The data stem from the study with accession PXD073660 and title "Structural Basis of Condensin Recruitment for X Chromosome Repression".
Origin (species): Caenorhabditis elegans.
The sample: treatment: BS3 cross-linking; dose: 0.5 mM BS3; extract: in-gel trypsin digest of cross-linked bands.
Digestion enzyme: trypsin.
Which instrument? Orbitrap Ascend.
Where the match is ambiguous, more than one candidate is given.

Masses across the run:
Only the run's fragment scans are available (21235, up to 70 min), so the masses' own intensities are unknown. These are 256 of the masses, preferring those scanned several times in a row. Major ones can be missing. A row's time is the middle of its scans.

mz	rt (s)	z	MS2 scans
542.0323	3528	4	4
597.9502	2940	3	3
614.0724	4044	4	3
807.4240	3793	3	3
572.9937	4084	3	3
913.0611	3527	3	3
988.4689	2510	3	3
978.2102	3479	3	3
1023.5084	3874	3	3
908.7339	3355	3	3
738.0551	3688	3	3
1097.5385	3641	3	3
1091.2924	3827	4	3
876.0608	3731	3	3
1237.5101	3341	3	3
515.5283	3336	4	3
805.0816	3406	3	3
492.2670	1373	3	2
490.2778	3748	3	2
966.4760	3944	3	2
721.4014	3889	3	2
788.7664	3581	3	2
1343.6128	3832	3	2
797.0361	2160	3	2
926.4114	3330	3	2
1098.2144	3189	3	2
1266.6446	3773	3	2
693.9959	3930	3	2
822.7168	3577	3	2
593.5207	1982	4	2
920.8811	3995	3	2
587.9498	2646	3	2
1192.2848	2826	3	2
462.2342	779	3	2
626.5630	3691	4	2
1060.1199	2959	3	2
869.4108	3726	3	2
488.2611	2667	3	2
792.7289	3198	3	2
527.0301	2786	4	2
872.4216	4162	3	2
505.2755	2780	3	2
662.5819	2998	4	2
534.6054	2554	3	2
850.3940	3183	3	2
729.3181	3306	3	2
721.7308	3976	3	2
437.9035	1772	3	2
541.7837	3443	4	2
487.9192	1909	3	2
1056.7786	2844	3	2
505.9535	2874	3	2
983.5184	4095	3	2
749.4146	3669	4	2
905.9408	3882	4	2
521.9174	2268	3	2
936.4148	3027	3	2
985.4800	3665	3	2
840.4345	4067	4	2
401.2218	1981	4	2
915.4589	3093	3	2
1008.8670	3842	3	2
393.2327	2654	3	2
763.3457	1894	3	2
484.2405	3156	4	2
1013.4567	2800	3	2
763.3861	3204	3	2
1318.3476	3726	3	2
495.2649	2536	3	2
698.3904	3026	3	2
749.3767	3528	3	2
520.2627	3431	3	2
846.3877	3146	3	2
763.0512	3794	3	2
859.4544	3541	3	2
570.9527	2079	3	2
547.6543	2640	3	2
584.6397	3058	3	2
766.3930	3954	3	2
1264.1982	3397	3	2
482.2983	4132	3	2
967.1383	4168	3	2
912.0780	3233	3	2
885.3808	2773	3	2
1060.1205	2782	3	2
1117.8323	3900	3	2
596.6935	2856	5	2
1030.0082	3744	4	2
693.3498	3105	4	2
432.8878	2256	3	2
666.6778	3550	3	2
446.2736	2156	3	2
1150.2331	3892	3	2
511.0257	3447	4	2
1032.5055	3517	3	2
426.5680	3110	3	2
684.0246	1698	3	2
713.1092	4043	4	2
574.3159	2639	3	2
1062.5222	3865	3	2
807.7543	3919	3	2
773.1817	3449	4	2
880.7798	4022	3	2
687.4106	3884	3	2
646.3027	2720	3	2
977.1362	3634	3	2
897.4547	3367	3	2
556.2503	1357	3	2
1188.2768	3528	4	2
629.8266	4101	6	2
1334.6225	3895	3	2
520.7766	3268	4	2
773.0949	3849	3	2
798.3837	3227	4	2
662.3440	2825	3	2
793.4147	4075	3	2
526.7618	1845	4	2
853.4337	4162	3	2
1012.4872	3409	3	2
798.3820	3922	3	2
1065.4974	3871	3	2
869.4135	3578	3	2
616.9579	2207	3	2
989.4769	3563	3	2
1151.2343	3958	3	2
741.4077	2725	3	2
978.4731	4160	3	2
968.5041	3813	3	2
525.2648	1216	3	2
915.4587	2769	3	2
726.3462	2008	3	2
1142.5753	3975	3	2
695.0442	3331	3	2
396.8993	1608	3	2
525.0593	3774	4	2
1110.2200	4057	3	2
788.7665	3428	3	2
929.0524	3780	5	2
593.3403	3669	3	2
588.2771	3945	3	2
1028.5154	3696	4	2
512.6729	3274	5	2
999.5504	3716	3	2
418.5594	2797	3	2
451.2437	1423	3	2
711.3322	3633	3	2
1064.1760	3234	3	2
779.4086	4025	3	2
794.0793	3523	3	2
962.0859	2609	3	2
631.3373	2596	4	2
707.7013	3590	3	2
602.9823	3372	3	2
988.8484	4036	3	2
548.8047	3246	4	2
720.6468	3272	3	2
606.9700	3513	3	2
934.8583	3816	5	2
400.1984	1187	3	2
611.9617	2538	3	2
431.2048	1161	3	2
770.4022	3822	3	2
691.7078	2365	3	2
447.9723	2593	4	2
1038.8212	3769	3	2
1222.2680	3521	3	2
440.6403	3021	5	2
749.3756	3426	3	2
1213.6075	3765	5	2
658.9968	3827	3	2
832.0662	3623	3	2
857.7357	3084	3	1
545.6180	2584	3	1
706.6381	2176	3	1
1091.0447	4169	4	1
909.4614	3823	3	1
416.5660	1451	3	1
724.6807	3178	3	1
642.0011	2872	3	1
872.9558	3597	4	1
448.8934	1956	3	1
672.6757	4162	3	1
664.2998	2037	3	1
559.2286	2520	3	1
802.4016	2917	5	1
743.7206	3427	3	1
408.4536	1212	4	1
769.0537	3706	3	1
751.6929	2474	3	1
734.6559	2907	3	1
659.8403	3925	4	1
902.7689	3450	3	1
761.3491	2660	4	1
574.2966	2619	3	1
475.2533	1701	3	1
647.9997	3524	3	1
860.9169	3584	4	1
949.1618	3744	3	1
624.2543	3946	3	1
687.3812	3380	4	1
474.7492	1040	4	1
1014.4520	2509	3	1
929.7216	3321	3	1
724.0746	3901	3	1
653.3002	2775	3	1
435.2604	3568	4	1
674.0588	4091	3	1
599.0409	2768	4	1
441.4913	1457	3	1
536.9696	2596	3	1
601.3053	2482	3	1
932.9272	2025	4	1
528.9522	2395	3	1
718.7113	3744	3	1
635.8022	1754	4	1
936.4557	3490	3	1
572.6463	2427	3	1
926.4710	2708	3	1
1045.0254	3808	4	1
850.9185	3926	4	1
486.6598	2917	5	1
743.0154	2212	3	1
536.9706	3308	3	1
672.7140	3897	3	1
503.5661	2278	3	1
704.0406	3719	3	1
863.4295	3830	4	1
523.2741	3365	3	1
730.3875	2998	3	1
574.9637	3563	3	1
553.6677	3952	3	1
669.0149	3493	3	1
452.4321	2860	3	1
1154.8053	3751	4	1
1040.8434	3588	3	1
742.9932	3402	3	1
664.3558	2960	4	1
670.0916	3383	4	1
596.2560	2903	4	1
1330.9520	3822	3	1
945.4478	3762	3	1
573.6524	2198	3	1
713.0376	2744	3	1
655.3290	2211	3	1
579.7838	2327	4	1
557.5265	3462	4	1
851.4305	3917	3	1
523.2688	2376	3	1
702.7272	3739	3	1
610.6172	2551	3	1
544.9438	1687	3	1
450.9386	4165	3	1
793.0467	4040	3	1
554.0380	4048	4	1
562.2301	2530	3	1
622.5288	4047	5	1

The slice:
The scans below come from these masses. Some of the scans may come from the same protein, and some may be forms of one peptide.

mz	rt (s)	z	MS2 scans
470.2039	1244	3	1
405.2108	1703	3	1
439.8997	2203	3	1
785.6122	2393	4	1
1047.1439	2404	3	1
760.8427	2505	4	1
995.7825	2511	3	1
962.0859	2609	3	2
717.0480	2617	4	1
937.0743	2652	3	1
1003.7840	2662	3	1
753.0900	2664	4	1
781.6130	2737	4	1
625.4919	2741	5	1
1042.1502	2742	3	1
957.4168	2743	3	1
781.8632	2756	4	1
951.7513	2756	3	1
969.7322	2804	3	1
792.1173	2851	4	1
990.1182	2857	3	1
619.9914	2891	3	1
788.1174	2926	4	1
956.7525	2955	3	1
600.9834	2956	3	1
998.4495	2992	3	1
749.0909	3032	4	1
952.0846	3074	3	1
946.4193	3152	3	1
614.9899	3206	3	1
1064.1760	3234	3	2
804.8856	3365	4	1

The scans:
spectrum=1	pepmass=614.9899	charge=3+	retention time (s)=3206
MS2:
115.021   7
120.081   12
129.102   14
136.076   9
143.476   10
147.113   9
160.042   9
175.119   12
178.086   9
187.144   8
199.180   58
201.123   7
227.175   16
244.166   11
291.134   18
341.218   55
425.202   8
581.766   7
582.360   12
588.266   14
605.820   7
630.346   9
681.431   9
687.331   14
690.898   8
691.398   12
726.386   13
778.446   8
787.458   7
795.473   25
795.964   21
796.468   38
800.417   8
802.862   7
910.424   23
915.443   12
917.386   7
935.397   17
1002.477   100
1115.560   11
What each peak is: y1 +K = 147.113, y2 +P = 244.166, y3 +P = 341.218, y5 +QI = 582.360, y6 +V = 681.431, y7 +N = 795.473, b7 = 935.397, b9^2 +LN = 581.766, y1-H2O = 129.102, y7-NH3 = 778.446, b7-H2O = 917.386, a1 = 178.086, Imm-Y = 136.076
Assignment: (+42.01)-YDEKEDLLNVQIPPK
Assignment confidence: 75%
Protein: Chromosome condensation protein dpy-27 (dpy-27, P48996), if the peptide is right

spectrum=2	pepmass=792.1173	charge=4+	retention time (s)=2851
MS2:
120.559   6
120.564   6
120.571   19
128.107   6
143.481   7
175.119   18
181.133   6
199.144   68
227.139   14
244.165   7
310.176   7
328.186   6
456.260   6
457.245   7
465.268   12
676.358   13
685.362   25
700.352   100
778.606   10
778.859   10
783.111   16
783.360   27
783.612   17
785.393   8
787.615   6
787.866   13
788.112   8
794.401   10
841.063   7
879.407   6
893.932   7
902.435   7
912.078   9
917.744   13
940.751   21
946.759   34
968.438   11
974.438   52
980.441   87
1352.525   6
What each peak is: y1 +R = 175.119, y3^2 +RR = 244.165, y7^2 = 465.268, y11^2 = 685.362, y11^3 = 457.245, y13^2 +SM = 794.401, y15^2 +TD = 902.435, y21^3 = 841.063, y22^3 +D = 879.407, y23^3 +D = 917.744, y24^3 +S = 946.759, y25^3 +T = 980.441, b2 +(+42.01)-AL = 227.139, b3 +T = 328.186, y7-H2O^2 = 456.260, y11-H2O^2 = 676.358, y13-H2O^2 = 785.393, y15-NH3^2 = 893.932, b3-H2O = 310.176, a2 = 199.144, precursor-H2O^4 = 787.615, precursor-NH3^4 = 787.866, precursor-NH3^4 iso1 = 788.112
Assignment: (+42.01)-ALTSDDDRPYADTDSMPEVDLDVDRRR
Assignment confidence: 40%
Protein: Chromosome condensation protein dpy-27 (dpy-27, P48996), if the peptide is right

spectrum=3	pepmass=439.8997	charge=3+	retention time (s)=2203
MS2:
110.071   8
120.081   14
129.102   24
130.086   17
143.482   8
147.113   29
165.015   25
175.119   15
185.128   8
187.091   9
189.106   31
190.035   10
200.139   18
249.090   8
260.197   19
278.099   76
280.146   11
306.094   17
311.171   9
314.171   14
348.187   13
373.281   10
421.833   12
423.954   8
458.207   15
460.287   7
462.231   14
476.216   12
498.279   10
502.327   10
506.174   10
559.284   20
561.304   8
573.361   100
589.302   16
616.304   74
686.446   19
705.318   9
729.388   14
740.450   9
What each peak is: y1 +K = 147.113, y4 +GSG = 348.187, y5 +N = 462.231, y6 +P = 559.284, y6^2 = 280.146, y7 +G = 616.304, y8 +L = 729.388, b4 = 476.216, b5 +I = 589.302, y1-H2O = 129.102, y1-NH3 = 130.086, b3-H2O = 311.171, b4-H2O = 458.207, a2 = 200.139, a5 = 561.304
Assignment: NLTM(+15.99)ILGPNGSGK
Assignment confidence: 99%
Protein: Chromosome condensation protein dpy-27 (dpy-27, P48996)

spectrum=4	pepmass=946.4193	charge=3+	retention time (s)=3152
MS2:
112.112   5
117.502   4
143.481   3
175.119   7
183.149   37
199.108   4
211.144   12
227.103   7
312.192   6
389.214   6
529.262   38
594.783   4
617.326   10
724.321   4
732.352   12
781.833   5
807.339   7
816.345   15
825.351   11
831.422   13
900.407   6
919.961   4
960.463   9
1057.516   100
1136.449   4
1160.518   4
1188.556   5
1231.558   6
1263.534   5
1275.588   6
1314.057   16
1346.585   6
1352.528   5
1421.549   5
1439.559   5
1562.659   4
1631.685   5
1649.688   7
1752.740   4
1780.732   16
What each peak is: y1 +R = 175.119, y3 +VD = 389.214, y5 +LD = 617.326, y6 +D = 732.352, y7 +V = 831.422, y8 +E = 960.463, y9 +P = 1057.516, y9^2 = 529.262, y10 +M = 1188.556, y10^2 = 594.783, y11 +S = 1275.588, y22^2 = 1263.534, y23^2 +T = 1314.057, b2 +(+26.02)-AL = 211.144, b3 +T = 312.192, b8 = 900.407, b10 +PY = 1160.518, b11 +A = 1231.558, b12 +D = 1346.585, b13^2 +T = 724.321, b14 +D = 1562.659, b14^2 = 781.833, b15 +S = 1649.688, b15^2 = 825.351, b16 +M = 1780.732, b15-H2O = 1631.685, b15-H2O^2 = 816.345, a2 = 183.149, a16 = 1752.740, int(PE-CO) = 199.108, int(PE) = 227.103
Assignment: (+26.02)-ALTSDDDRPYADTDSMPEVDLDVDR
Assignment confidence: 65%
Protein: Chromosome condensation protein dpy-27 (dpy-27, P48996), if the peptide is right

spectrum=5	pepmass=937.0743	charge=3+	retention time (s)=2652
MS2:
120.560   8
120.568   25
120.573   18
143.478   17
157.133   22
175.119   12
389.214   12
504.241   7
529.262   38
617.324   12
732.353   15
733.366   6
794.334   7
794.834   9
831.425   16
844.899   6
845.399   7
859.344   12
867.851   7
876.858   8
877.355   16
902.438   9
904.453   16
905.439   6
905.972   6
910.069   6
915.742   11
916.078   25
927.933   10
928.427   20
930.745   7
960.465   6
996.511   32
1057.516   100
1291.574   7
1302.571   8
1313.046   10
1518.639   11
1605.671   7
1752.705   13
What each peak is: y1 +R = 175.119, y3 +VD = 389.214, y4 +D = 504.241, y5 +L = 617.324, y6 +D = 732.353, y7 +V = 831.425, y8 +E = 960.465, y9 +P = 1057.516, y9^2 = 529.262, y11 +SM(+15.99) = 1291.574, y23^2 = 1313.046, b12 = 1302.571, b14 +TD = 1518.639, b15 +S = 1605.671, b16 +M(+15.99) = 1752.705, b16^2 = 876.858, b15-H2O^2 = 794.334, b15-NH3^2 = 794.834, b16-H2O^2 = 867.851, a2 = 157.133, precursor-CH4SO^3 = 915.742, b16^2 iso1 = 877.355, precursor-CH4SO^3 iso1 = 916.078
Assignment: ALT(-18.01)SDDDRPYADTDSM(+15.99)PEVDLDVDR
Assignment confidence: 20%
Alternatives: ALTS(-18.01)DDDRPYADTDSM(+15.99)PEVDLDVDR - 15%; ALTSDDDRPYAD(-18.01)TDSM(+15.99)PEVDLDVDR - 15%; ALTSDDD(-18.01)RPYADTDSM(+15.99)PEVDLDVDR - 10%
Protein: Chromosome condensation protein dpy-27 (dpy-27, P48996), if the peptide is right

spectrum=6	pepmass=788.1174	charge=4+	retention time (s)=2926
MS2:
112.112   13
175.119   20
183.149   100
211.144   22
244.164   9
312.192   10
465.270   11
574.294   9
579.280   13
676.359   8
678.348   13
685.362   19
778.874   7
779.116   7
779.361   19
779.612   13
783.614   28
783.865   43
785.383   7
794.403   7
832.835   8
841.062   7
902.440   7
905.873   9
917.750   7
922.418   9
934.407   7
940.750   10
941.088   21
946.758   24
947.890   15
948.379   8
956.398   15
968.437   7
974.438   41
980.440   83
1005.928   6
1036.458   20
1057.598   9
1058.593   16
What each peak is: y1 +R = 175.119, y3^2 +RR = 244.164, y7^2 = 465.270, y11^2 = 685.362, y13^2 +SM = 794.403, y15^2 +TD = 902.440, y21^3 = 841.062, y23^3 +DD = 917.750, y24^3 +S = 946.758, y25^3 +T = 980.440, b2 +(+26.02)-AL = 211.144, b3 +T = 312.192, y11-H2O^2 = 676.359, a2 = 183.149, precursor-H2O^4 = 783.614, precursor-NH3^4 = 783.865
Assignment: (+26.02)-ALTSDDDRPYADTDSMPEVDLDVDRRR
Assignment confidence: 40%
Protein: Chromosome condensation protein dpy-27 (dpy-27, P48996), if the peptide is right

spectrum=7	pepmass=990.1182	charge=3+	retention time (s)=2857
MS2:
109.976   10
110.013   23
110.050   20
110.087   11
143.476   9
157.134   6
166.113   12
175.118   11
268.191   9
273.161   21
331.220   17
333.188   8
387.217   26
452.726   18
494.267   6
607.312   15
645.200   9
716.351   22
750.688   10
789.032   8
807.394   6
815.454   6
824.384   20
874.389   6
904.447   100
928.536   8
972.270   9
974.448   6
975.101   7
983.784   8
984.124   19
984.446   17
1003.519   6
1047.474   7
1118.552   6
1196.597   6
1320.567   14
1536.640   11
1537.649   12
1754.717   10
What each peak is: y1 +R = 175.118, y2 +R = 331.220, y2^2 = 166.113, y4^2 +VD = 273.161, y6^2 +LD = 387.217, y8^2 +VD = 494.267, y10^2 +PE = 607.312, y12^2 +SM = 716.351, y14^2 +TD = 824.384, y18^2 = 1047.474, b8 = 874.389, b12 = 1320.567, b14 +TD = 1536.640, b16 +SM = 1754.717, y10-NH3 = 1196.597, a2 = 157.134, precursor-H2O^3 = 983.784, precursor-H2O^3 iso1 = 984.124, b14 iso1 = 1537.649
Assignment: ALTSDDDRPYADTDSMPEVDLDVDRR isolated at M+1
Assignment confidence: 90%
Protein: Chromosome condensation protein dpy-27 (dpy-27, P48996)

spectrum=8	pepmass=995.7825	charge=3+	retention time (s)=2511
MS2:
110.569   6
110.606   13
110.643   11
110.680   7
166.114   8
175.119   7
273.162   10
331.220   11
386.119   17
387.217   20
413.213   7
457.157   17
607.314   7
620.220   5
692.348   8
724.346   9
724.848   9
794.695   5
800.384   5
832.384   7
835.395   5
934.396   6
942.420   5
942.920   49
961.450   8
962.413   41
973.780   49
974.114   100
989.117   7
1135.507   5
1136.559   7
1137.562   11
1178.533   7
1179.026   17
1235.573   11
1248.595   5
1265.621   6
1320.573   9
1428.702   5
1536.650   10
What each peak is: y1 +R = 175.119, y2 +R = 331.220, y2^2 = 166.114, y4^2 +VD = 273.162, y6^2 +LD = 387.217, y10^2 = 607.314, y12^2 +SM(+15.99) = 724.346, y14^2 +TD = 832.384, b12 = 1320.573, b14 +TD = 1536.650, y12-CH4SO^2 = 692.348, y14-CH4SO^2 = 800.384, precursor-CH4SO^3 = 973.780, precursor-H2O^3 = 989.117, y12^2 iso1 = 724.848, precursor-CH4SO^3 iso1 = 974.114
Assignment: ALTSDDDRPYADTDSM(+15.99)PEVDLDVDRR isolated at M+2
Assignment confidence: 90%
Protein: Chromosome condensation protein dpy-27 (dpy-27, P48996)

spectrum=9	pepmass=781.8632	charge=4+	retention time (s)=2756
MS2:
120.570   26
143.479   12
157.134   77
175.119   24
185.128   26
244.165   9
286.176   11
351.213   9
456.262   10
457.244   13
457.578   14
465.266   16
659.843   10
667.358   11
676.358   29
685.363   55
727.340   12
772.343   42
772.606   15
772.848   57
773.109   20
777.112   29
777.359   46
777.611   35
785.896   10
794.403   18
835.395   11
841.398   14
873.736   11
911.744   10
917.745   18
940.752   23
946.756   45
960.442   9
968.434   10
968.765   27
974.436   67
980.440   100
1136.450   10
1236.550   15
What each peak is: y1 +R = 175.119, y3^2 +RR = 244.165, y5^2 +VD = 351.213, y7^2 +LD = 465.266, y11^2 = 685.363, y11^3 = 457.244, y13^2 +SM = 794.403, y23^3 = 917.745, y24^3 +S = 946.756, y25^3 +T = 980.440, b2 +AL = 185.128, b3 +T = 286.176, y7-H2O^2 = 456.262, y11-H2O^2 = 676.358, a2 = 157.134, precursor-H2O^4 = 777.112, precursor-NH3^4 = 777.359, y11^3 iso1 = 457.578, precursor-NH3^4 iso1 = 777.611
Assignment: ALTSDDDRPYADTDSMPEVDLDVDRRR isolated at M+1
Assignment confidence: 90%
Protein: Chromosome condensation protein dpy-27 (dpy-27, P48996)

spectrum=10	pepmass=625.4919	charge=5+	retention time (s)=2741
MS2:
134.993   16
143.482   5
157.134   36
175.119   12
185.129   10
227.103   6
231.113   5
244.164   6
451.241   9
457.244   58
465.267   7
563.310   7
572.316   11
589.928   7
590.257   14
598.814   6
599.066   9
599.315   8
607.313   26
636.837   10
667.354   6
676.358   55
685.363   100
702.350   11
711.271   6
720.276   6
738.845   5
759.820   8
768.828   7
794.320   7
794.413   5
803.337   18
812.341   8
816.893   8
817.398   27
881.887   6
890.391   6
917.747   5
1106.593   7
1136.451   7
What each peak is: y1 +R = 175.119, y3^2 +RR = 244.164, y7^2 = 465.267, y9^2 +VD = 572.316, y10^2 +E = 636.837, y11^2 +P = 685.363, y11^3 = 457.244, y23^3 = 917.747, b2 +AL = 185.129, b14^2 = 768.828, b15^2 +S = 812.341, y9-H2O^2 = 563.310, y11-H2O^2 = 676.358, b14-H2O^2 = 759.820, b15-H2O^2 = 803.337, a2 = 157.134, int(PE) = 227.103
Assignment: ALTSDDDRPYADTDSMPEVDLDVDRRR
Assignment confidence: 90%
Protein: Chromosome condensation protein dpy-27 (dpy-27, P48996)

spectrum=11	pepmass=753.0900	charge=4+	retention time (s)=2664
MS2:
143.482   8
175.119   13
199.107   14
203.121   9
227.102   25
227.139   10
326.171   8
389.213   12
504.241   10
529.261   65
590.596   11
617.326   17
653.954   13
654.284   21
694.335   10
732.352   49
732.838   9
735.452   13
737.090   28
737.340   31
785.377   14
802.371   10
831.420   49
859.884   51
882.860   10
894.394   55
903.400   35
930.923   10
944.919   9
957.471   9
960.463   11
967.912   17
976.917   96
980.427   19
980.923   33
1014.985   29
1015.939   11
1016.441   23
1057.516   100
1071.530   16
What each peak is: y1 +R = 175.119, y3 +VD = 389.213, y4 +D = 504.241, y5 +L = 617.326, y6 +D = 732.352, y7 +V = 831.420, y8 +E = 960.463, y9 +P = 1057.516, y9^2 = 529.261, b7 = 785.377, b12^2 = 694.335, b14^2 +DT = 802.371, b15^2 +D = 859.884, b16^2 +S = 903.400, b17^2 +M(+15.99) = 976.917, b16-H2O^2 = 894.394, b17-H2O^2 = 967.912, b18-H2O^2 = 1016.441, precursor-CH4SO^4 = 737.090, int(PE-CO) = 199.107, int(PE) = 227.102, int(PEV) = 326.171, precursor-CH4SO^4 iso1 = 737.340
Assignment: (+26.02)-RALTSDDDRPYADTDSM(+15.99)PEVDLDVDR
Assignment confidence: 70%
Protein: Chromosome condensation protein dpy-27 (dpy-27, P48996), if the peptide is right

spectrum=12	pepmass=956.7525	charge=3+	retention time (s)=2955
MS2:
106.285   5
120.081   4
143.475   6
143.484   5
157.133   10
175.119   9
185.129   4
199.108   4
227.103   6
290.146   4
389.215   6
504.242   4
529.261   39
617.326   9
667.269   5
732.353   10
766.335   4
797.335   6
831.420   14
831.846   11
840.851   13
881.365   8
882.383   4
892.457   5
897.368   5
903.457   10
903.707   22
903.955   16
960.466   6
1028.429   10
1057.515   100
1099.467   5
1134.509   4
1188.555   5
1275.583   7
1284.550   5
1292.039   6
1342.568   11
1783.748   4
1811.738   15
What each peak is: y1 +R = 175.119, y2 +D = 290.146, y3 +V = 389.215, y4 +D = 504.242, y5 +L = 617.326, y6 +D = 732.353, y7 +V = 831.420, y8 +E = 960.466, y9 +P = 1057.515, y9^2 = 529.261, y10 +M = 1188.555, y11 +S = 1275.583, y22^2 = 1292.039, y23^2 +T = 1342.568, b2 +AL = 185.129, b10 = 1134.509, b14^2 = 797.335, b15^2 +S = 840.851, b16 +M = 1811.738, b15-H2O^2 = 831.846, b16-H2O^2 = 897.368, a2 = 157.133, a16 = 1783.748, int(PE-CO) = 199.108, int(PE) = 227.103
Assignment: ALTSDDDRPYAD(+57.02)TDSMPEVDLDVDR
Assignment confidence: 35%
Alternatives: ALTSDDDRPYADTD(+57.02)SMPEVDLDVDR - 30%
Protein: Chromosome condensation protein dpy-27 (dpy-27, P48996), if the peptide is right

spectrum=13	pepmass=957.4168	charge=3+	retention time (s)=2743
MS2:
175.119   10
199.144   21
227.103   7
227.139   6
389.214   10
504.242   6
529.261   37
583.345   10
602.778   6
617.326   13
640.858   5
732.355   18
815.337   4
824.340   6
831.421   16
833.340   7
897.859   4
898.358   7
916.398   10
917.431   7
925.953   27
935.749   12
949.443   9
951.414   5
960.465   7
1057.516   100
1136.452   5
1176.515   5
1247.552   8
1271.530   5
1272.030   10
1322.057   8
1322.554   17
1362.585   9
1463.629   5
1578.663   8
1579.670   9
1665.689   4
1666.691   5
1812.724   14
What each peak is: y1 +R = 175.119, y3 +VD = 389.214, y4 +D = 504.242, y5 +L = 617.326, y6 +D = 732.355, y7 +V = 831.421, y8 +E = 960.465, y9 +P = 1057.516, y9^2 = 529.261, y10^2 +M(+15.99) = 602.778, y22^2 = 1271.530, y23^2 +T = 1322.057, b15 = 1666.691, b16-H2O^2 = 898.358, precursor-H2O^3 = 951.414, int(PE) = 227.103, y22^2 iso1 = 1272.030, y23^2 iso1 = 1322.554
Assignment: (+43.01)-ALTSDDDRPYADTDSM(+15.99)PEVDLDVDR
Assignment confidence: 85%
Protein: Chromosome condensation protein dpy-27 (dpy-27, P48996)

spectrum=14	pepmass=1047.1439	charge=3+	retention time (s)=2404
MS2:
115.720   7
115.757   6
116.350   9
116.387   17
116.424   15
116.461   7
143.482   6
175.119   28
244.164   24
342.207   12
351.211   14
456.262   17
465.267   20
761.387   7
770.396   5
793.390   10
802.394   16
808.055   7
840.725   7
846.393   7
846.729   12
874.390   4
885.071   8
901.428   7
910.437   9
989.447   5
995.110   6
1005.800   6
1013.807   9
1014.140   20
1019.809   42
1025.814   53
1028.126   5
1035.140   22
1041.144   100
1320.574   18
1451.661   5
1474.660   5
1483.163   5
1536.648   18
Against scan 10, the neutral mass is about 15.99 Da heavier. Recurring here: that scan's y1, y3^2 and y7^2.
What each peak is: y1 +R = 175.119, y3^2 +RR = 244.164, y5^2 +VD = 351.211, y7^2 +LD = 465.267, y13^2 = 802.394, y15^2 +TD = 910.437, b8 = 874.390, b12 = 1320.574, b14 +TD = 1536.648, b26^2 = 1483.163, y5-H2O^2 = 342.207, y7-H2O^2 = 456.262, y13-CH4SO^2 = 770.396, y13-H2O^2 = 793.390, y15-H2O^2 = 901.428, b26-NH3^2 = 1474.660, a8 = 846.393, precursor-CH4SO^3 = 1025.814, precursor-H2O^3 = 1041.144
Assignment: ALTSDDDRPYADTDSM(+15.99)PEVDLDVDRRR
Assignment confidence: 90%
Protein: Chromosome condensation protein dpy-27 (dpy-27, P48996)

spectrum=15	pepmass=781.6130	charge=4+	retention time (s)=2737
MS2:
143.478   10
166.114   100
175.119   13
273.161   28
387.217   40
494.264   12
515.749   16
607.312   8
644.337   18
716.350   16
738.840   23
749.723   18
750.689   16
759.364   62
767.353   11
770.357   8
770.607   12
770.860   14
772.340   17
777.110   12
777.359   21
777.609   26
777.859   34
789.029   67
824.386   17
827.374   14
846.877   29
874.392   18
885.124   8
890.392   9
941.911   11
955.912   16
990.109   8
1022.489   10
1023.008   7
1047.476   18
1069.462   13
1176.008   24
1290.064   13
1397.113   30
What each peak is: y1 +R = 175.119, y2^2 +R = 166.114, y4^2 +VD = 273.161, y6^2 +LD = 387.217, y8^2 +VD = 494.264, y10^2 +PE = 607.312, y12^2 +SM = 716.350, y14^2 +TD = 824.386, y18^2 = 1047.476, y19^3 +R = 750.689, y20^3 +D = 789.029, y21^3 +D = 827.374, b6 = 644.337, b7 +D = 759.364, b8 +D = 874.392, b9^2 +R = 515.749, b13^2 = 738.840, b15^2 +TD = 846.877, b16^2 +S = 890.392, b17^2 +M = 955.912, b21^2 = 1176.008, b23^2 +LD = 1290.064, b25^2 +VD = 1397.113, precursor-H2O^4 = 777.110, precursor-NH3^4 = 777.359, precursor-NH3^4 iso1 = 777.609, precursor-NH3^4 iso2 = 777.859
Assignment: RALTSDDDRPYADTDSMPEVDLDVDRR
Assignment confidence: 99%
Protein: Chromosome condensation protein dpy-27 (dpy-27, P48996)

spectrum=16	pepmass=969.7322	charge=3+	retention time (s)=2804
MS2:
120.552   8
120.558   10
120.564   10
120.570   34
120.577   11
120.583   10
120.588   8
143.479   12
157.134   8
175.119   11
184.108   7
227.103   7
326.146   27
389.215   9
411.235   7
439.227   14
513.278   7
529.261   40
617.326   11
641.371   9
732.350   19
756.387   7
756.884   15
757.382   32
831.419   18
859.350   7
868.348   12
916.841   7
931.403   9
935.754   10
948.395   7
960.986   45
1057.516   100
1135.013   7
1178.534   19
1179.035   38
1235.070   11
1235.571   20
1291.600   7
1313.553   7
What each peak is: y1 +R = 175.119, y3 +VD = 389.215, y5 +LD = 617.326, y6 +D = 732.350, y7 +V = 831.419, y9 +PE = 1057.516, y9^2 = 529.261, b16-H2O^2 = 916.841, a2 = 157.134, precursor-CH4SO^3 = 948.395
Assignment: ALTS(+79.97)DDDRPYADTDSM(+15.99)PEVDLDVDR
Assignment confidence: 40%
Alternatives: ALT(+79.97)SDDDRPYADTDSM(+15.99)PEVDLDVDR - 30%
Protein: Chromosome condensation protein dpy-27 (dpy-27, P48996), if the peptide is right

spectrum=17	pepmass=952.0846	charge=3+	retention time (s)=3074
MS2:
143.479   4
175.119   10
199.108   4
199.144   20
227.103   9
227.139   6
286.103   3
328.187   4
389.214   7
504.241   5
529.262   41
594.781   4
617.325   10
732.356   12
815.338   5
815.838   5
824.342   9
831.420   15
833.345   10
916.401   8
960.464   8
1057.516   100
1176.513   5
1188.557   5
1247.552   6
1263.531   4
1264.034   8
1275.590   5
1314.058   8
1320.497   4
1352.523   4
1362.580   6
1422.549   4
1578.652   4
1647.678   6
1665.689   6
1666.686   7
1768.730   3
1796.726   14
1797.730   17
Relative to scan 13, the neutral mass is about 16.00 Da lighter. The peaks in common include scan 13's y3, y4, y5, y6, y7, y8, y9 and y9^2. Shifted by that mass, divided by the ion's charge: scan 13's y10^2 to 594.781, y22^2 to 1263.531, y23^2 to 1314.058.
What each peak is: y1 +R = 175.119, y3 +VD = 389.214, y4 +D = 504.241, y5 +L = 617.325, y6 +D = 732.356, y7 +V = 831.420, y8 +E = 960.464, y9 +P = 1057.516, y9^2 = 529.262, y10 +M = 1188.557, y10^2 = 594.781, y11 +S = 1275.590, y22^2 = 1263.531, y23^2 +T = 1314.058, b15 = 1666.686, b16 +M = 1797.730, int(PE-CO) = 199.108, int(PE) = 227.103, int(VDL) = 328.187, y22^2 iso1 = 1264.034
Assignment: (+43.01)-ALTSDDDRPYADTDSMPEVDLDVDR
Assignment confidence: 85%
Protein: Chromosome condensation protein dpy-27 (dpy-27, P48996)

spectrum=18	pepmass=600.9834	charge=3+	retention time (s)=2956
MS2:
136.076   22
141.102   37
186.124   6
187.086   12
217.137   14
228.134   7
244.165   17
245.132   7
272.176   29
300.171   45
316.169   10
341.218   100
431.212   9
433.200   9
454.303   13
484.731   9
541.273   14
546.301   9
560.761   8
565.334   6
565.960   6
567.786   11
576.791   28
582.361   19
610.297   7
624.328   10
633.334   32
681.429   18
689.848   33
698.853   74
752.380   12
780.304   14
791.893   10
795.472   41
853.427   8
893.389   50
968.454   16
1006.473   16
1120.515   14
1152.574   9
What each peak is: y2 +PK = 244.165, y3 +P = 341.218, y4 +I = 454.303, y5 +Q = 582.361, y6 +V = 681.429, y7 +N = 795.472, b6 = 780.304, b7 +L = 893.389, b8 +L = 1006.473, b9 +N = 1120.515, b9^2 = 560.761, b10^2 +V = 610.297, y5-NH3 = 565.334, int(LN) = 228.134, Imm-Y = 136.076
Assignment: YDEKEDLLNVQIPPK
Assignment confidence: 99%
Protein: Chromosome condensation protein dpy-27 (dpy-27, P48996)

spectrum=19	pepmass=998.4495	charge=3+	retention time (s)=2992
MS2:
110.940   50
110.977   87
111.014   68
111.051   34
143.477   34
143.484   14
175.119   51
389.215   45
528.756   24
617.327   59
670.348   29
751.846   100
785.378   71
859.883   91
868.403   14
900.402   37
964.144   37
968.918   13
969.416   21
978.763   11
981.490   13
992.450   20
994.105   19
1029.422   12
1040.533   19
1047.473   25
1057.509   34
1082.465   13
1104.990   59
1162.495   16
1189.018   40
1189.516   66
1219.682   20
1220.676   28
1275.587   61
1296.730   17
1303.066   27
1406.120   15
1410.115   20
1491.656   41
What each peak is: y1 +R = 175.119, y3 +VD = 389.215, y5 +LD = 617.327, y9 = 1057.509, y11 +SM = 1275.587, y13 +TD = 1491.656, y17^2 = 969.416, y18^2 +R = 1047.473, y19^2 +D = 1104.990, y20^2 +D = 1162.495, y25^2 = 1406.120, b6 = 670.348, b7 +D = 785.378, b8 +D = 900.402, b9^2 +R = 528.756, b13^2 = 751.846, b15^2 +TD = 859.883, b17^2 +SM = 968.918, b21^2 = 1189.018, b23^2 +LD = 1303.066, b25^2 +VD = 1410.115, precursor-H2O^3 = 992.450, b21^2 iso1 = 1189.516
Assignment: (+26.02)-RALTSDDDRPYADTDSMPEVDLDVDR
Assignment confidence: 25%
Protein: Chromosome condensation protein dpy-27 (dpy-27, P48996), if the peptide is right

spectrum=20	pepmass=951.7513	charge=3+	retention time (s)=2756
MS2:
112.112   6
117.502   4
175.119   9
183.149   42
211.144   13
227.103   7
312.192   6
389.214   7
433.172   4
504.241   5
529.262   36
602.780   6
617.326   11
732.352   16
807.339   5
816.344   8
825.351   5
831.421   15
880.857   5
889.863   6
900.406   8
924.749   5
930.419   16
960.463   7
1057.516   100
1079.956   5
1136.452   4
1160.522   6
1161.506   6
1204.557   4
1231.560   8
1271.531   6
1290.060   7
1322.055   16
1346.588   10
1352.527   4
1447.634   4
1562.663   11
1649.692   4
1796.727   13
Relative to scan 13, this peptide measures about 17.00 Da lighter. Shared peaks include that scan's y6, y7, y8, y9, y9^2, y10^2, y22^2 and y23^2. Shifted by that mass: that scan's b15 to 1649.692.
What each peak is: y1 +R = 175.119, y3 +VD = 389.214, y4 +D = 504.241, y5 +L = 617.326, y6 +D = 732.352, y7 +V = 831.421, y8 +E = 960.463, y9 +P = 1057.516, y9^2 = 529.262, y10 +M(+15.99) = 1204.557, y10^2 = 602.780, y22^2 = 1271.531, y23^2 +T = 1322.055, b2 +(+26.02)-AL = 211.144, b3 +T = 312.192, b8 = 900.406, b10 +PY = 1160.522, b11 +A = 1231.560, b12 +D = 1346.588, b13 +T = 1447.634, b14 +D = 1562.663, b15 +S = 1649.692, b15^2 = 825.351, b16 +M(+15.99) = 1796.727, y23-CH4SO^2 = 1290.060, b15-H2O^2 = 816.344, b16-H2O^2 = 889.863, a2 = 183.149, precursor-CH4SO^3 = 930.419, int(PE) = 227.103
Assignment: (+26.02)-ALTSDDDRPYADTDSM(+15.99)PEVDLDVDR
Assignment confidence: 80%
Protein: Chromosome condensation protein dpy-27 (dpy-27, P48996), if the peptide is right

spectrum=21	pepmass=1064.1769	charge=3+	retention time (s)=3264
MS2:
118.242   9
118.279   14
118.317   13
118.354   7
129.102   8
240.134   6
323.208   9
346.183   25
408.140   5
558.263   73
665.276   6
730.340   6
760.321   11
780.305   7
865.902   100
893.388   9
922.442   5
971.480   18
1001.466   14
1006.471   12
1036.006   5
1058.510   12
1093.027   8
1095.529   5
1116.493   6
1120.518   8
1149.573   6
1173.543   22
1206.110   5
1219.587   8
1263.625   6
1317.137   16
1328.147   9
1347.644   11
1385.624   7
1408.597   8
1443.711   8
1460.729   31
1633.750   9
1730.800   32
Compared with scan 18, this peptide measures about 1389.58 Da heavier. The peaks in common include scan 18's b6, b7, b8 and b9. Moved by the same mass: that scan's y2 to 1633.750 (y14 here), y3 to 1730.800 (y15 here).
What each peak is: y3 +GNR = 346.183, y5 +PD = 558.263, y7 +SD = 760.321, y9 +QI = 1001.466, y10 +D = 1116.493, y12 +YE = 1408.597, y14 +PK = 1633.750, y15 +P = 1730.800, y15^2 = 865.902, y16^2 +I = 922.442, y18^2 +VQ = 1036.006, y19^2 +N = 1093.027, y20^2 +L = 1149.573, y21^2 +L = 1206.110, y22^2 +D = 1263.625, y23^2 +E = 1328.147, y25^3 +EK = 971.480, b3 +YDE = 408.140, b5 +KE = 665.276, b6 +D = 780.305, b7 +L = 893.388, b8 +L = 1006.471, b9 +N = 1120.518, b10 +V = 1219.587, b11 +Q = 1347.644, b12 +I = 1460.729, b18^2 = 1095.529, b22^2 = 1317.137, b12-NH3 = 1443.711, precursor-NH3^3 = 1058.510, int(PPK) = 323.208, int(PPKYED) = 730.340
Assignment: YDEKEDLLNVQIPPKYEDQISDPDGNR
Assignment confidence: 99%
Protein: Chromosome condensation protein dpy-27 (dpy-27, P48996)

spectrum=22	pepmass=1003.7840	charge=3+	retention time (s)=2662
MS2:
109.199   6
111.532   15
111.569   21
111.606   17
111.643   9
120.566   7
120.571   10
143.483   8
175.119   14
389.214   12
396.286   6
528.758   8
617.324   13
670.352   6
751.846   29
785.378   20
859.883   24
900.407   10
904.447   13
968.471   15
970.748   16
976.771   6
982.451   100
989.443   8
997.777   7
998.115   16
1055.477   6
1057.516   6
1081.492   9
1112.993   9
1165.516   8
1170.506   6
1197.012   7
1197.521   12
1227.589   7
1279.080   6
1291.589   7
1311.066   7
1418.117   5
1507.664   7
What each peak is: y1 +R = 175.119, y3 +VD = 389.214, y5 +LD = 617.324, y9 = 1057.516, y11 +SM(+15.99) = 1291.589, y13 +TD = 1507.664, y18^2 = 1055.477, y19^2 +D = 1112.993, y20^2 +D = 1170.506, b6 = 670.352, b7 +D = 785.378, b8 +D = 900.407, b9^2 +R = 528.758, b13^2 = 751.846, b15^2 +TD = 859.883, b21^2 = 1197.012, b23^2 +LD = 1311.066, b25^2 +VD = 1418.117, y11-CH4SO = 1227.589, precursor-CH4SO^3 = 982.451, precursor-H2O^3 = 997.777, precursor-NH3^3 = 998.115, b21^2 iso1 = 1197.521
Assignment: (+26.02)-RALTSDDDRPYADTDSM(+15.99)PEVDLDVDR
Assignment confidence: 25%
Protein: Chromosome condensation protein dpy-27 (dpy-27, P48996), if the peptide is right

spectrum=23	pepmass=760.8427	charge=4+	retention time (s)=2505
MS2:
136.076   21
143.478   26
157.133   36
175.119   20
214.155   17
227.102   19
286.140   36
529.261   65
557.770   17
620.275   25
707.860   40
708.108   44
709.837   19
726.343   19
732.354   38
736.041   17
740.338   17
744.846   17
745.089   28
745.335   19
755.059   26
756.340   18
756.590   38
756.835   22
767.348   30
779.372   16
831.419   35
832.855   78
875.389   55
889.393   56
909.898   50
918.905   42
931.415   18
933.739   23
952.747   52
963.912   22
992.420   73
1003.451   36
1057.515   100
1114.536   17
What each peak is: y1 +R = 175.119, y6 = 732.354, y7 +V = 831.419, y9 +PE = 1057.515, y9^2 = 529.261, b8 = 931.415, b12^2 = 709.837, b13^2 +D = 767.348, b15^2 +TD = 875.389, b16^2 +S = 918.905, b17^2 +M(+15.99) = 992.420, y13-H2O^2 = 745.335, b16-H2O^2 = 909.898, precursor-CH4SO^4 = 744.846, precursor-H2O^4 = 756.340, precursor-NH3^4 = 756.590, int(PE) = 227.102, Imm-Y = 136.076, precursor-NH3^4 iso1 = 756.835
Assignment: (+57.02)-RALTSDDDRPYADTDSM(+15.99)PEVDLDVDR
Assignment confidence: 10%
Alternatives: RALTSDDD(+57.02)RPYADTDSM(+15.99)PEVDLDVDR - 10%; RALTSD(+57.02)DDRPYADTDSM(+15.99)PEVDLDVDR - 10%; RALTSDD(+57.02)DRPYADTDSM(+15.99)PEVDLDVDR - 10%
Protein: Chromosome condensation protein dpy-27 (dpy-27, P48996), if the peptide is right

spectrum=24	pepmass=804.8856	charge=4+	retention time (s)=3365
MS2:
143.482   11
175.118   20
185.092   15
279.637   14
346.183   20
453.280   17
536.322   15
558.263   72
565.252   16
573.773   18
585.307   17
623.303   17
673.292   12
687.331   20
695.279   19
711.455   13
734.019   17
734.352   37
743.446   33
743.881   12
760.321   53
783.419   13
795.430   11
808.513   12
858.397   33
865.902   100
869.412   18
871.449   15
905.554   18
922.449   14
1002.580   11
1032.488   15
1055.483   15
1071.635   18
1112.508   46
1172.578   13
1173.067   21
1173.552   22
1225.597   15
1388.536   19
What each peak is: none made
Assignment: none found

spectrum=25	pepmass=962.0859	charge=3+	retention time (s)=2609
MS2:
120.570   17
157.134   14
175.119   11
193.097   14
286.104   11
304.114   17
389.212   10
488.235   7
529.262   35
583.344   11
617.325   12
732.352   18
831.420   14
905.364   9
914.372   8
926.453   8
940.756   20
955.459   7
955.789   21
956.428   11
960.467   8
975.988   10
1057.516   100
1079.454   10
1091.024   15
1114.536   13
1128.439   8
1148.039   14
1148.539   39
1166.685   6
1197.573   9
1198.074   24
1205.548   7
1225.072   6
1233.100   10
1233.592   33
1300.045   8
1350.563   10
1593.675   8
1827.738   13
What each peak is: none made
Assignment: no peptide assigned

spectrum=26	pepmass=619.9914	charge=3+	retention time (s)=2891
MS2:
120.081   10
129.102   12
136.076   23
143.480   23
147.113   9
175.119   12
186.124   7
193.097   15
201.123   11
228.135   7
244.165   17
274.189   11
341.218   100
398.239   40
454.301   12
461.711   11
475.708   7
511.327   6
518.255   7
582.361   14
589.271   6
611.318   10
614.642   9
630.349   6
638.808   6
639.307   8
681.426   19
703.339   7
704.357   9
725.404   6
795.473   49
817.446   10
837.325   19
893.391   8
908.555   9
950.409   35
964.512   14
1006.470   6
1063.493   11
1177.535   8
What each peak is: y1 +K = 147.113, y2 +P = 244.165, y3 +P = 341.218, y4 +I = 454.301, y5 +Q = 582.361, y6 +V = 681.426, y7 +N = 795.473, y7^2 = 398.239, y8 +L = 908.555, y9^2 +L = 511.327, b6 = 837.325, b7 +L = 950.409, b7^2 = 475.708, b8 +L = 1063.493, b9 +N = 1177.535, b9^2 = 589.271, b10^2 +V = 638.808, y1-H2O = 129.102, int(LN) = 228.135, Imm-Y = 136.076, b10^2 iso1 = 639.307
Assignment: YDEK(+57.02)EDLLNVQIPPK
Assignment confidence: 20%
Alternatives: (+57.02)-YDEKEDLLNVQIPPK - 15%; YD(+57.02)EKEDLLNVQIPPK - 10%; YDEKED(+57.02)LLNVQIPPK - 10%
Protein: Chromosome condensation protein dpy-27 (dpy-27, P48996), if the peptide is right

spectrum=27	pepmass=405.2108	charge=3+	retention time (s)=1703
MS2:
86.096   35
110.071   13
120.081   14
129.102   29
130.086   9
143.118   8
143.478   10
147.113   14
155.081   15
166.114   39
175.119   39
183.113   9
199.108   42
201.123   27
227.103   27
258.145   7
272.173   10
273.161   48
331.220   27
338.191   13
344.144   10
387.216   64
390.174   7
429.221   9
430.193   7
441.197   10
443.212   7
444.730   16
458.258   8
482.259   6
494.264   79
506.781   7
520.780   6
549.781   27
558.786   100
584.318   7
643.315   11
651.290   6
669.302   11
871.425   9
Compared with scan 15, this peptide measures about 1909.81 Da lighter. The peaks in common include scan 15's y1, y2^2, y4^2, y6^2 and y8^2.
What each peak is: y1 +R = 175.119, y2 +R = 331.220, y2^2 = 166.114, y4^2 +VD = 273.161, y6^2 +LD = 387.216, y7^2 +D = 444.730, y8^2 +V = 494.264, y9^2 +E = 558.786, b2 +PE = 227.103, b4 +VD = 441.197, b6 +LD = 669.302, y3-NH3 = 429.221, y5-NH3 = 643.315, y7-NH3 = 871.425, y9-H2O^2 = 549.781, a2 = 199.108, int(EVD) = 344.144, int(VDLD) = 443.212, Imm-L/I = 86.096
Assignment: PEVDLDVDRR
Assignment confidence: 99%
Protein: Chromosome condensation protein dpy-27 (dpy-27, P48996)

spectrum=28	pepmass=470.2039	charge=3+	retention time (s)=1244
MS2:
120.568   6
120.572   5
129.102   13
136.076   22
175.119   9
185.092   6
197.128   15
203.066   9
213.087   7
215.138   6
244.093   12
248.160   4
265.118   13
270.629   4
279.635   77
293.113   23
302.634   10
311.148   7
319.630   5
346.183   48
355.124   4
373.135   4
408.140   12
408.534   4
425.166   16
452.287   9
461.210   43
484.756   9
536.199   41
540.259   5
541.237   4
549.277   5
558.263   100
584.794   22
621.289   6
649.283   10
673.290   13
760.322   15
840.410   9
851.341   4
Compared with scan 21, the neutral mass is about 1781.92 Da lighter. Shared peaks include that scan's y3, y5 and y7.
What each peak is: y1 +R = 175.119, y3 +GN = 346.183, y4 +D = 461.210, y5 +P = 558.263, y5^2 = 279.635, y6 +D = 673.290, y7 +S = 760.322, b2 +YE = 293.113, b3 +D = 408.140, b4 +Q = 536.199, b5 +I = 649.283, b7 +SD = 851.341, y5-NH3 = 541.237, y5-H2O^2 = 270.629, a2 = 265.118, a5 = 621.289, int(DP-CO) = 185.092, int(SD) = 203.066, int(DP) = 213.087, int(DQ) = 244.093, int(EDQ-H2O) = 355.124, int(EDQ) = 373.135, Imm-Y = 136.076
Assignment: YEDQISDPDGNR
Assignment confidence: 99%
Protein: Chromosome condensation protein dpy-27 (dpy-27, P48996)

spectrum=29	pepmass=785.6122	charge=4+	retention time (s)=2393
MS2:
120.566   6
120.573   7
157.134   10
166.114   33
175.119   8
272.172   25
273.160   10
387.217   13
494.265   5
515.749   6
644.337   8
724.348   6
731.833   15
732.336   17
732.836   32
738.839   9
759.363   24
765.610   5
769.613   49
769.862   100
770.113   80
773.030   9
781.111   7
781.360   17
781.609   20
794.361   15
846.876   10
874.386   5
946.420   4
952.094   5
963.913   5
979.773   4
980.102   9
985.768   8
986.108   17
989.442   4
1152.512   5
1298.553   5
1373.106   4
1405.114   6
Compared with scan 15, the neutral mass is about 16.00 Da heavier. Recurring here: scan 15's b9^2, b13^2, b15^2, y1, y2^2, y4^2, y6^2 and y8^2. Shifted by that mass, divided by the ion's charge: that scan's b17^2 to 963.913, b25^2 to 1405.114, y12^2 to 724.348, y20^3 to 794.361.
What each peak is: y1 +R = 175.119, y2^2 +R = 166.114, y4^2 +VD = 273.160, y6^2 +LD = 387.217, y8^2 +VD = 494.265, y12^2 = 724.348, y20^3 = 794.361, b6 = 644.337, b7 +D = 759.363, b8 +D = 874.386, b9^2 +R = 515.749, b13^2 = 738.839, b15^2 +TD = 846.876, b17^2 +SM(+15.99) = 963.913, b25^2 = 1405.114, precursor-CH4SO^4 = 769.613, precursor-H2O^4 = 781.111, precursor-NH3^4 = 781.360, precursor-CH4SO^4 iso1 = 769.862, precursor-CH4SO^4 iso2 = 770.113, precursor-NH3^4 iso1 = 781.609
Assignment: RALTSDDDRPYADTDSM(+15.99)PEVDLDVDRR
Assignment confidence: 90%
Protein: Chromosome condensation protein dpy-27 (dpy-27, P48996)

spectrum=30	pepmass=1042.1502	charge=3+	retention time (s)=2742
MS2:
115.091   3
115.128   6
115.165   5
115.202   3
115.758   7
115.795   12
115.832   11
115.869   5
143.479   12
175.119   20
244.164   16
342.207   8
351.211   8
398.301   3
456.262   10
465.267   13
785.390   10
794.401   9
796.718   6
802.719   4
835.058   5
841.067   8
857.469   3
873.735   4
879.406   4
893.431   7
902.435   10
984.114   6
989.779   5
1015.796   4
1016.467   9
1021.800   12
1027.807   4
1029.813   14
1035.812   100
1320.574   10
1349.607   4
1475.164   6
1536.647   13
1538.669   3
What each peak is: y1 +R = 175.119, y3^2 +RR = 244.164, y5^2 +VD = 351.211, y7^2 +LD = 465.267, y13^2 = 794.401, y15^2 +TD = 902.435, b12 = 1320.574, b14 +TD = 1536.647, b26^2 = 1475.164, y5-H2O^2 = 342.207, y7-H2O^2 = 456.262, y13-H2O^2 = 785.390, y15-H2O^2 = 893.431, precursor-H2O^3 = 1035.812
Assignment: ALTSDDDRPYADTDSMPEVDLDVDRRR isolated at M+1
Assignment confidence: 60%
Protein: Chromosome condensation protein dpy-27 (dpy-27, P48996), if the peptide is right

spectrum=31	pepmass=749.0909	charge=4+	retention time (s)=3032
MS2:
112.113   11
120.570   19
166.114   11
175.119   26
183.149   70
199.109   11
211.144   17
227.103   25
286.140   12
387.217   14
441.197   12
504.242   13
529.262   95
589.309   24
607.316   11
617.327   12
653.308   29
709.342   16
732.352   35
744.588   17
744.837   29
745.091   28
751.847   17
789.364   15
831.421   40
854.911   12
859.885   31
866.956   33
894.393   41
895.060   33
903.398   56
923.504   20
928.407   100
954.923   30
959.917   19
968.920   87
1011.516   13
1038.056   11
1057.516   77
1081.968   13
What each peak is: none made
Assignment: unidentified

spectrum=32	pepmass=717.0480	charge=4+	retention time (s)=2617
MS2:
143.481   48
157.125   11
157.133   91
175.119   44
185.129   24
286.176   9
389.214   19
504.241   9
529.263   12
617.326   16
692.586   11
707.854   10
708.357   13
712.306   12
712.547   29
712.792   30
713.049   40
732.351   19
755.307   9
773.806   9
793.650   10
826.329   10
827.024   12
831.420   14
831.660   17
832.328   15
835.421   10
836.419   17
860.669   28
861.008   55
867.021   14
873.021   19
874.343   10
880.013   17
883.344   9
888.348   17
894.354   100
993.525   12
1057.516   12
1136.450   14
What each peak is: y1 +R = 175.119, y3 +VD = 389.214, y4 +D = 504.241, y5 +L = 617.326, y6 +D = 732.351, y7 +V = 831.420, y9 +PE = 1057.516, y9^2 = 529.263, y21^3 = 831.660, y22^3 +S = 860.669, y23^3 +T = 894.354, b2 +AL = 185.129, b3 +T = 286.176, a2 = 157.133, precursor-H2O^4 = 712.547, precursor-NH3^4 = 712.792, precursor-NH3^4 iso1 = 713.049, y22^3 iso1 = 861.008
Assignment: ALTSDDDRPYADTDSM(+15.99)PEVDLDVDR + a calcium ion in place of two protons (+37.947 Da) (site open)
Assignment confidence: 40%
Protein: Chromosome condensation protein dpy-27 (dpy-27, P48996), if the peptide is right

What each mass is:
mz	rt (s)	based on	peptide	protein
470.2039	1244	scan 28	YEDQISDPDGNR	dpy-27
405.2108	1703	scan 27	PEVDLDVDRR	dpy-27
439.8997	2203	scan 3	NLTM(+15.99)ILGPNGSGK	dpy-27
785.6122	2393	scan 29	RALTSDDDRPYADTDSM(+15.99)PEVDLDVDRR	dpy-27
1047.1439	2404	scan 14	ALTSDDDRPYADTDSM(+15.99)PEVDLDVDRRR	dpy-27
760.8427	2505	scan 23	(+57.02)-RALTSDDDRPYADTDSM(+15.99)PEVDLDVDR (only a guess)	dpy-27, if the peptide is right
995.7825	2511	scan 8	ALTSDDDRPYADTDSM(+15.99)PEVDLDVDRR isolated at M+2	dpy-27
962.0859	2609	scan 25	not assigned	-
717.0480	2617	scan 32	ALTSDDDRPYADTDSM(+15.99)PEVDLDVDR, carrying a calcium ion in place of two protons (+37.947 Da) at an undetermined site (only a guess)	dpy-27, if the peptide is right
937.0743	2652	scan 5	ALT(-18.01)SDDDRPYADTDSM(+15.99)PEVDLDVDR (only a guess)	dpy-27, if the peptide is right
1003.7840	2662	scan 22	(+26.02)-RALTSDDDRPYADTDSM(+15.99)PEVDLDVDR (only a guess)	dpy-27, if the peptide is right
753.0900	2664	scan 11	(+26.02)-RALTSDDDRPYADTDSM(+15.99)PEVDLDVDR (uncertain)	dpy-27, if the peptide is right
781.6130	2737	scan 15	RALTSDDDRPYADTDSMPEVDLDVDRR	dpy-27
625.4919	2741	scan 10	ALTSDDDRPYADTDSMPEVDLDVDRRR	dpy-27
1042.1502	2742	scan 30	ALTSDDDRPYADTDSMPEVDLDVDRRR isolated at M+1 (uncertain)	dpy-27, if the peptide is right
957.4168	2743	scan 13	(+43.01)-ALTSDDDRPYADTDSM(+15.99)PEVDLDVDR	dpy-27
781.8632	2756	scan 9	ALTSDDDRPYADTDSMPEVDLDVDRRR isolated at M+1	dpy-27
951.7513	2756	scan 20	(+26.02)-ALTSDDDRPYADTDSM(+15.99)PEVDLDVDR (uncertain)	dpy-27, if the peptide is right
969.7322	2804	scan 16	ALTS(+79.97)DDDRPYADTDSM(+15.99)PEVDLDVDR (only a guess)	dpy-27, if the peptide is right
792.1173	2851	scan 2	(+42.01)-ALTSDDDRPYADTDSMPEVDLDVDRRR (only a guess)	dpy-27, if the peptide is right
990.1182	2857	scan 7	ALTSDDDRPYADTDSMPEVDLDVDRR isolated at M+1	dpy-27
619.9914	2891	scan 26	YDEK(+57.02)EDLLNVQIPPK (only a guess)	dpy-27, if the peptide is right
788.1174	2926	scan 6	(+26.02)-ALTSDDDRPYADTDSMPEVDLDVDRRR (only a guess)	dpy-27, if the peptide is right
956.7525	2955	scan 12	ALTSDDDRPYAD(+57.02)TDSMPEVDLDVDR (only a guess)	dpy-27, if the peptide is right
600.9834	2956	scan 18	YDEKEDLLNVQIPPK	dpy-27
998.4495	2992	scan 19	(+26.02)-RALTSDDDRPYADTDSMPEVDLDVDR (only a guess)	dpy-27, if the peptide is right
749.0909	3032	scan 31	not assigned	-
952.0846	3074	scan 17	(+43.01)-ALTSDDDRPYADTDSMPEVDLDVDR	dpy-27
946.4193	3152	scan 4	(+26.02)-ALTSDDDRPYADTDSMPEVDLDVDR (uncertain)	dpy-27, if the peptide is right
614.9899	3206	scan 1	(+42.01)-YDEKEDLLNVQIPPK (uncertain)	dpy-27, if the peptide is right
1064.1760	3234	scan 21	YDEKEDLLNVQIPPKYEDQISDPDGNR	dpy-27
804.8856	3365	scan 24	not assigned	-

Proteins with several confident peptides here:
- Scans 3, 7, 8, 9, 10, 13, 14, 15, 17, 18, 21, 27, 28 and 29: 9 peptides of Chromosome condensation protein dpy-27 (dpy-27, P48996). These scans cover residues 7-34, 64-90 and 116-128 of its 1469 residues. Scans 1, 2, 4, 5, 6, 11, 12, 16, 19, 20, 22, 23, 26, 30 and 32 may belong here too.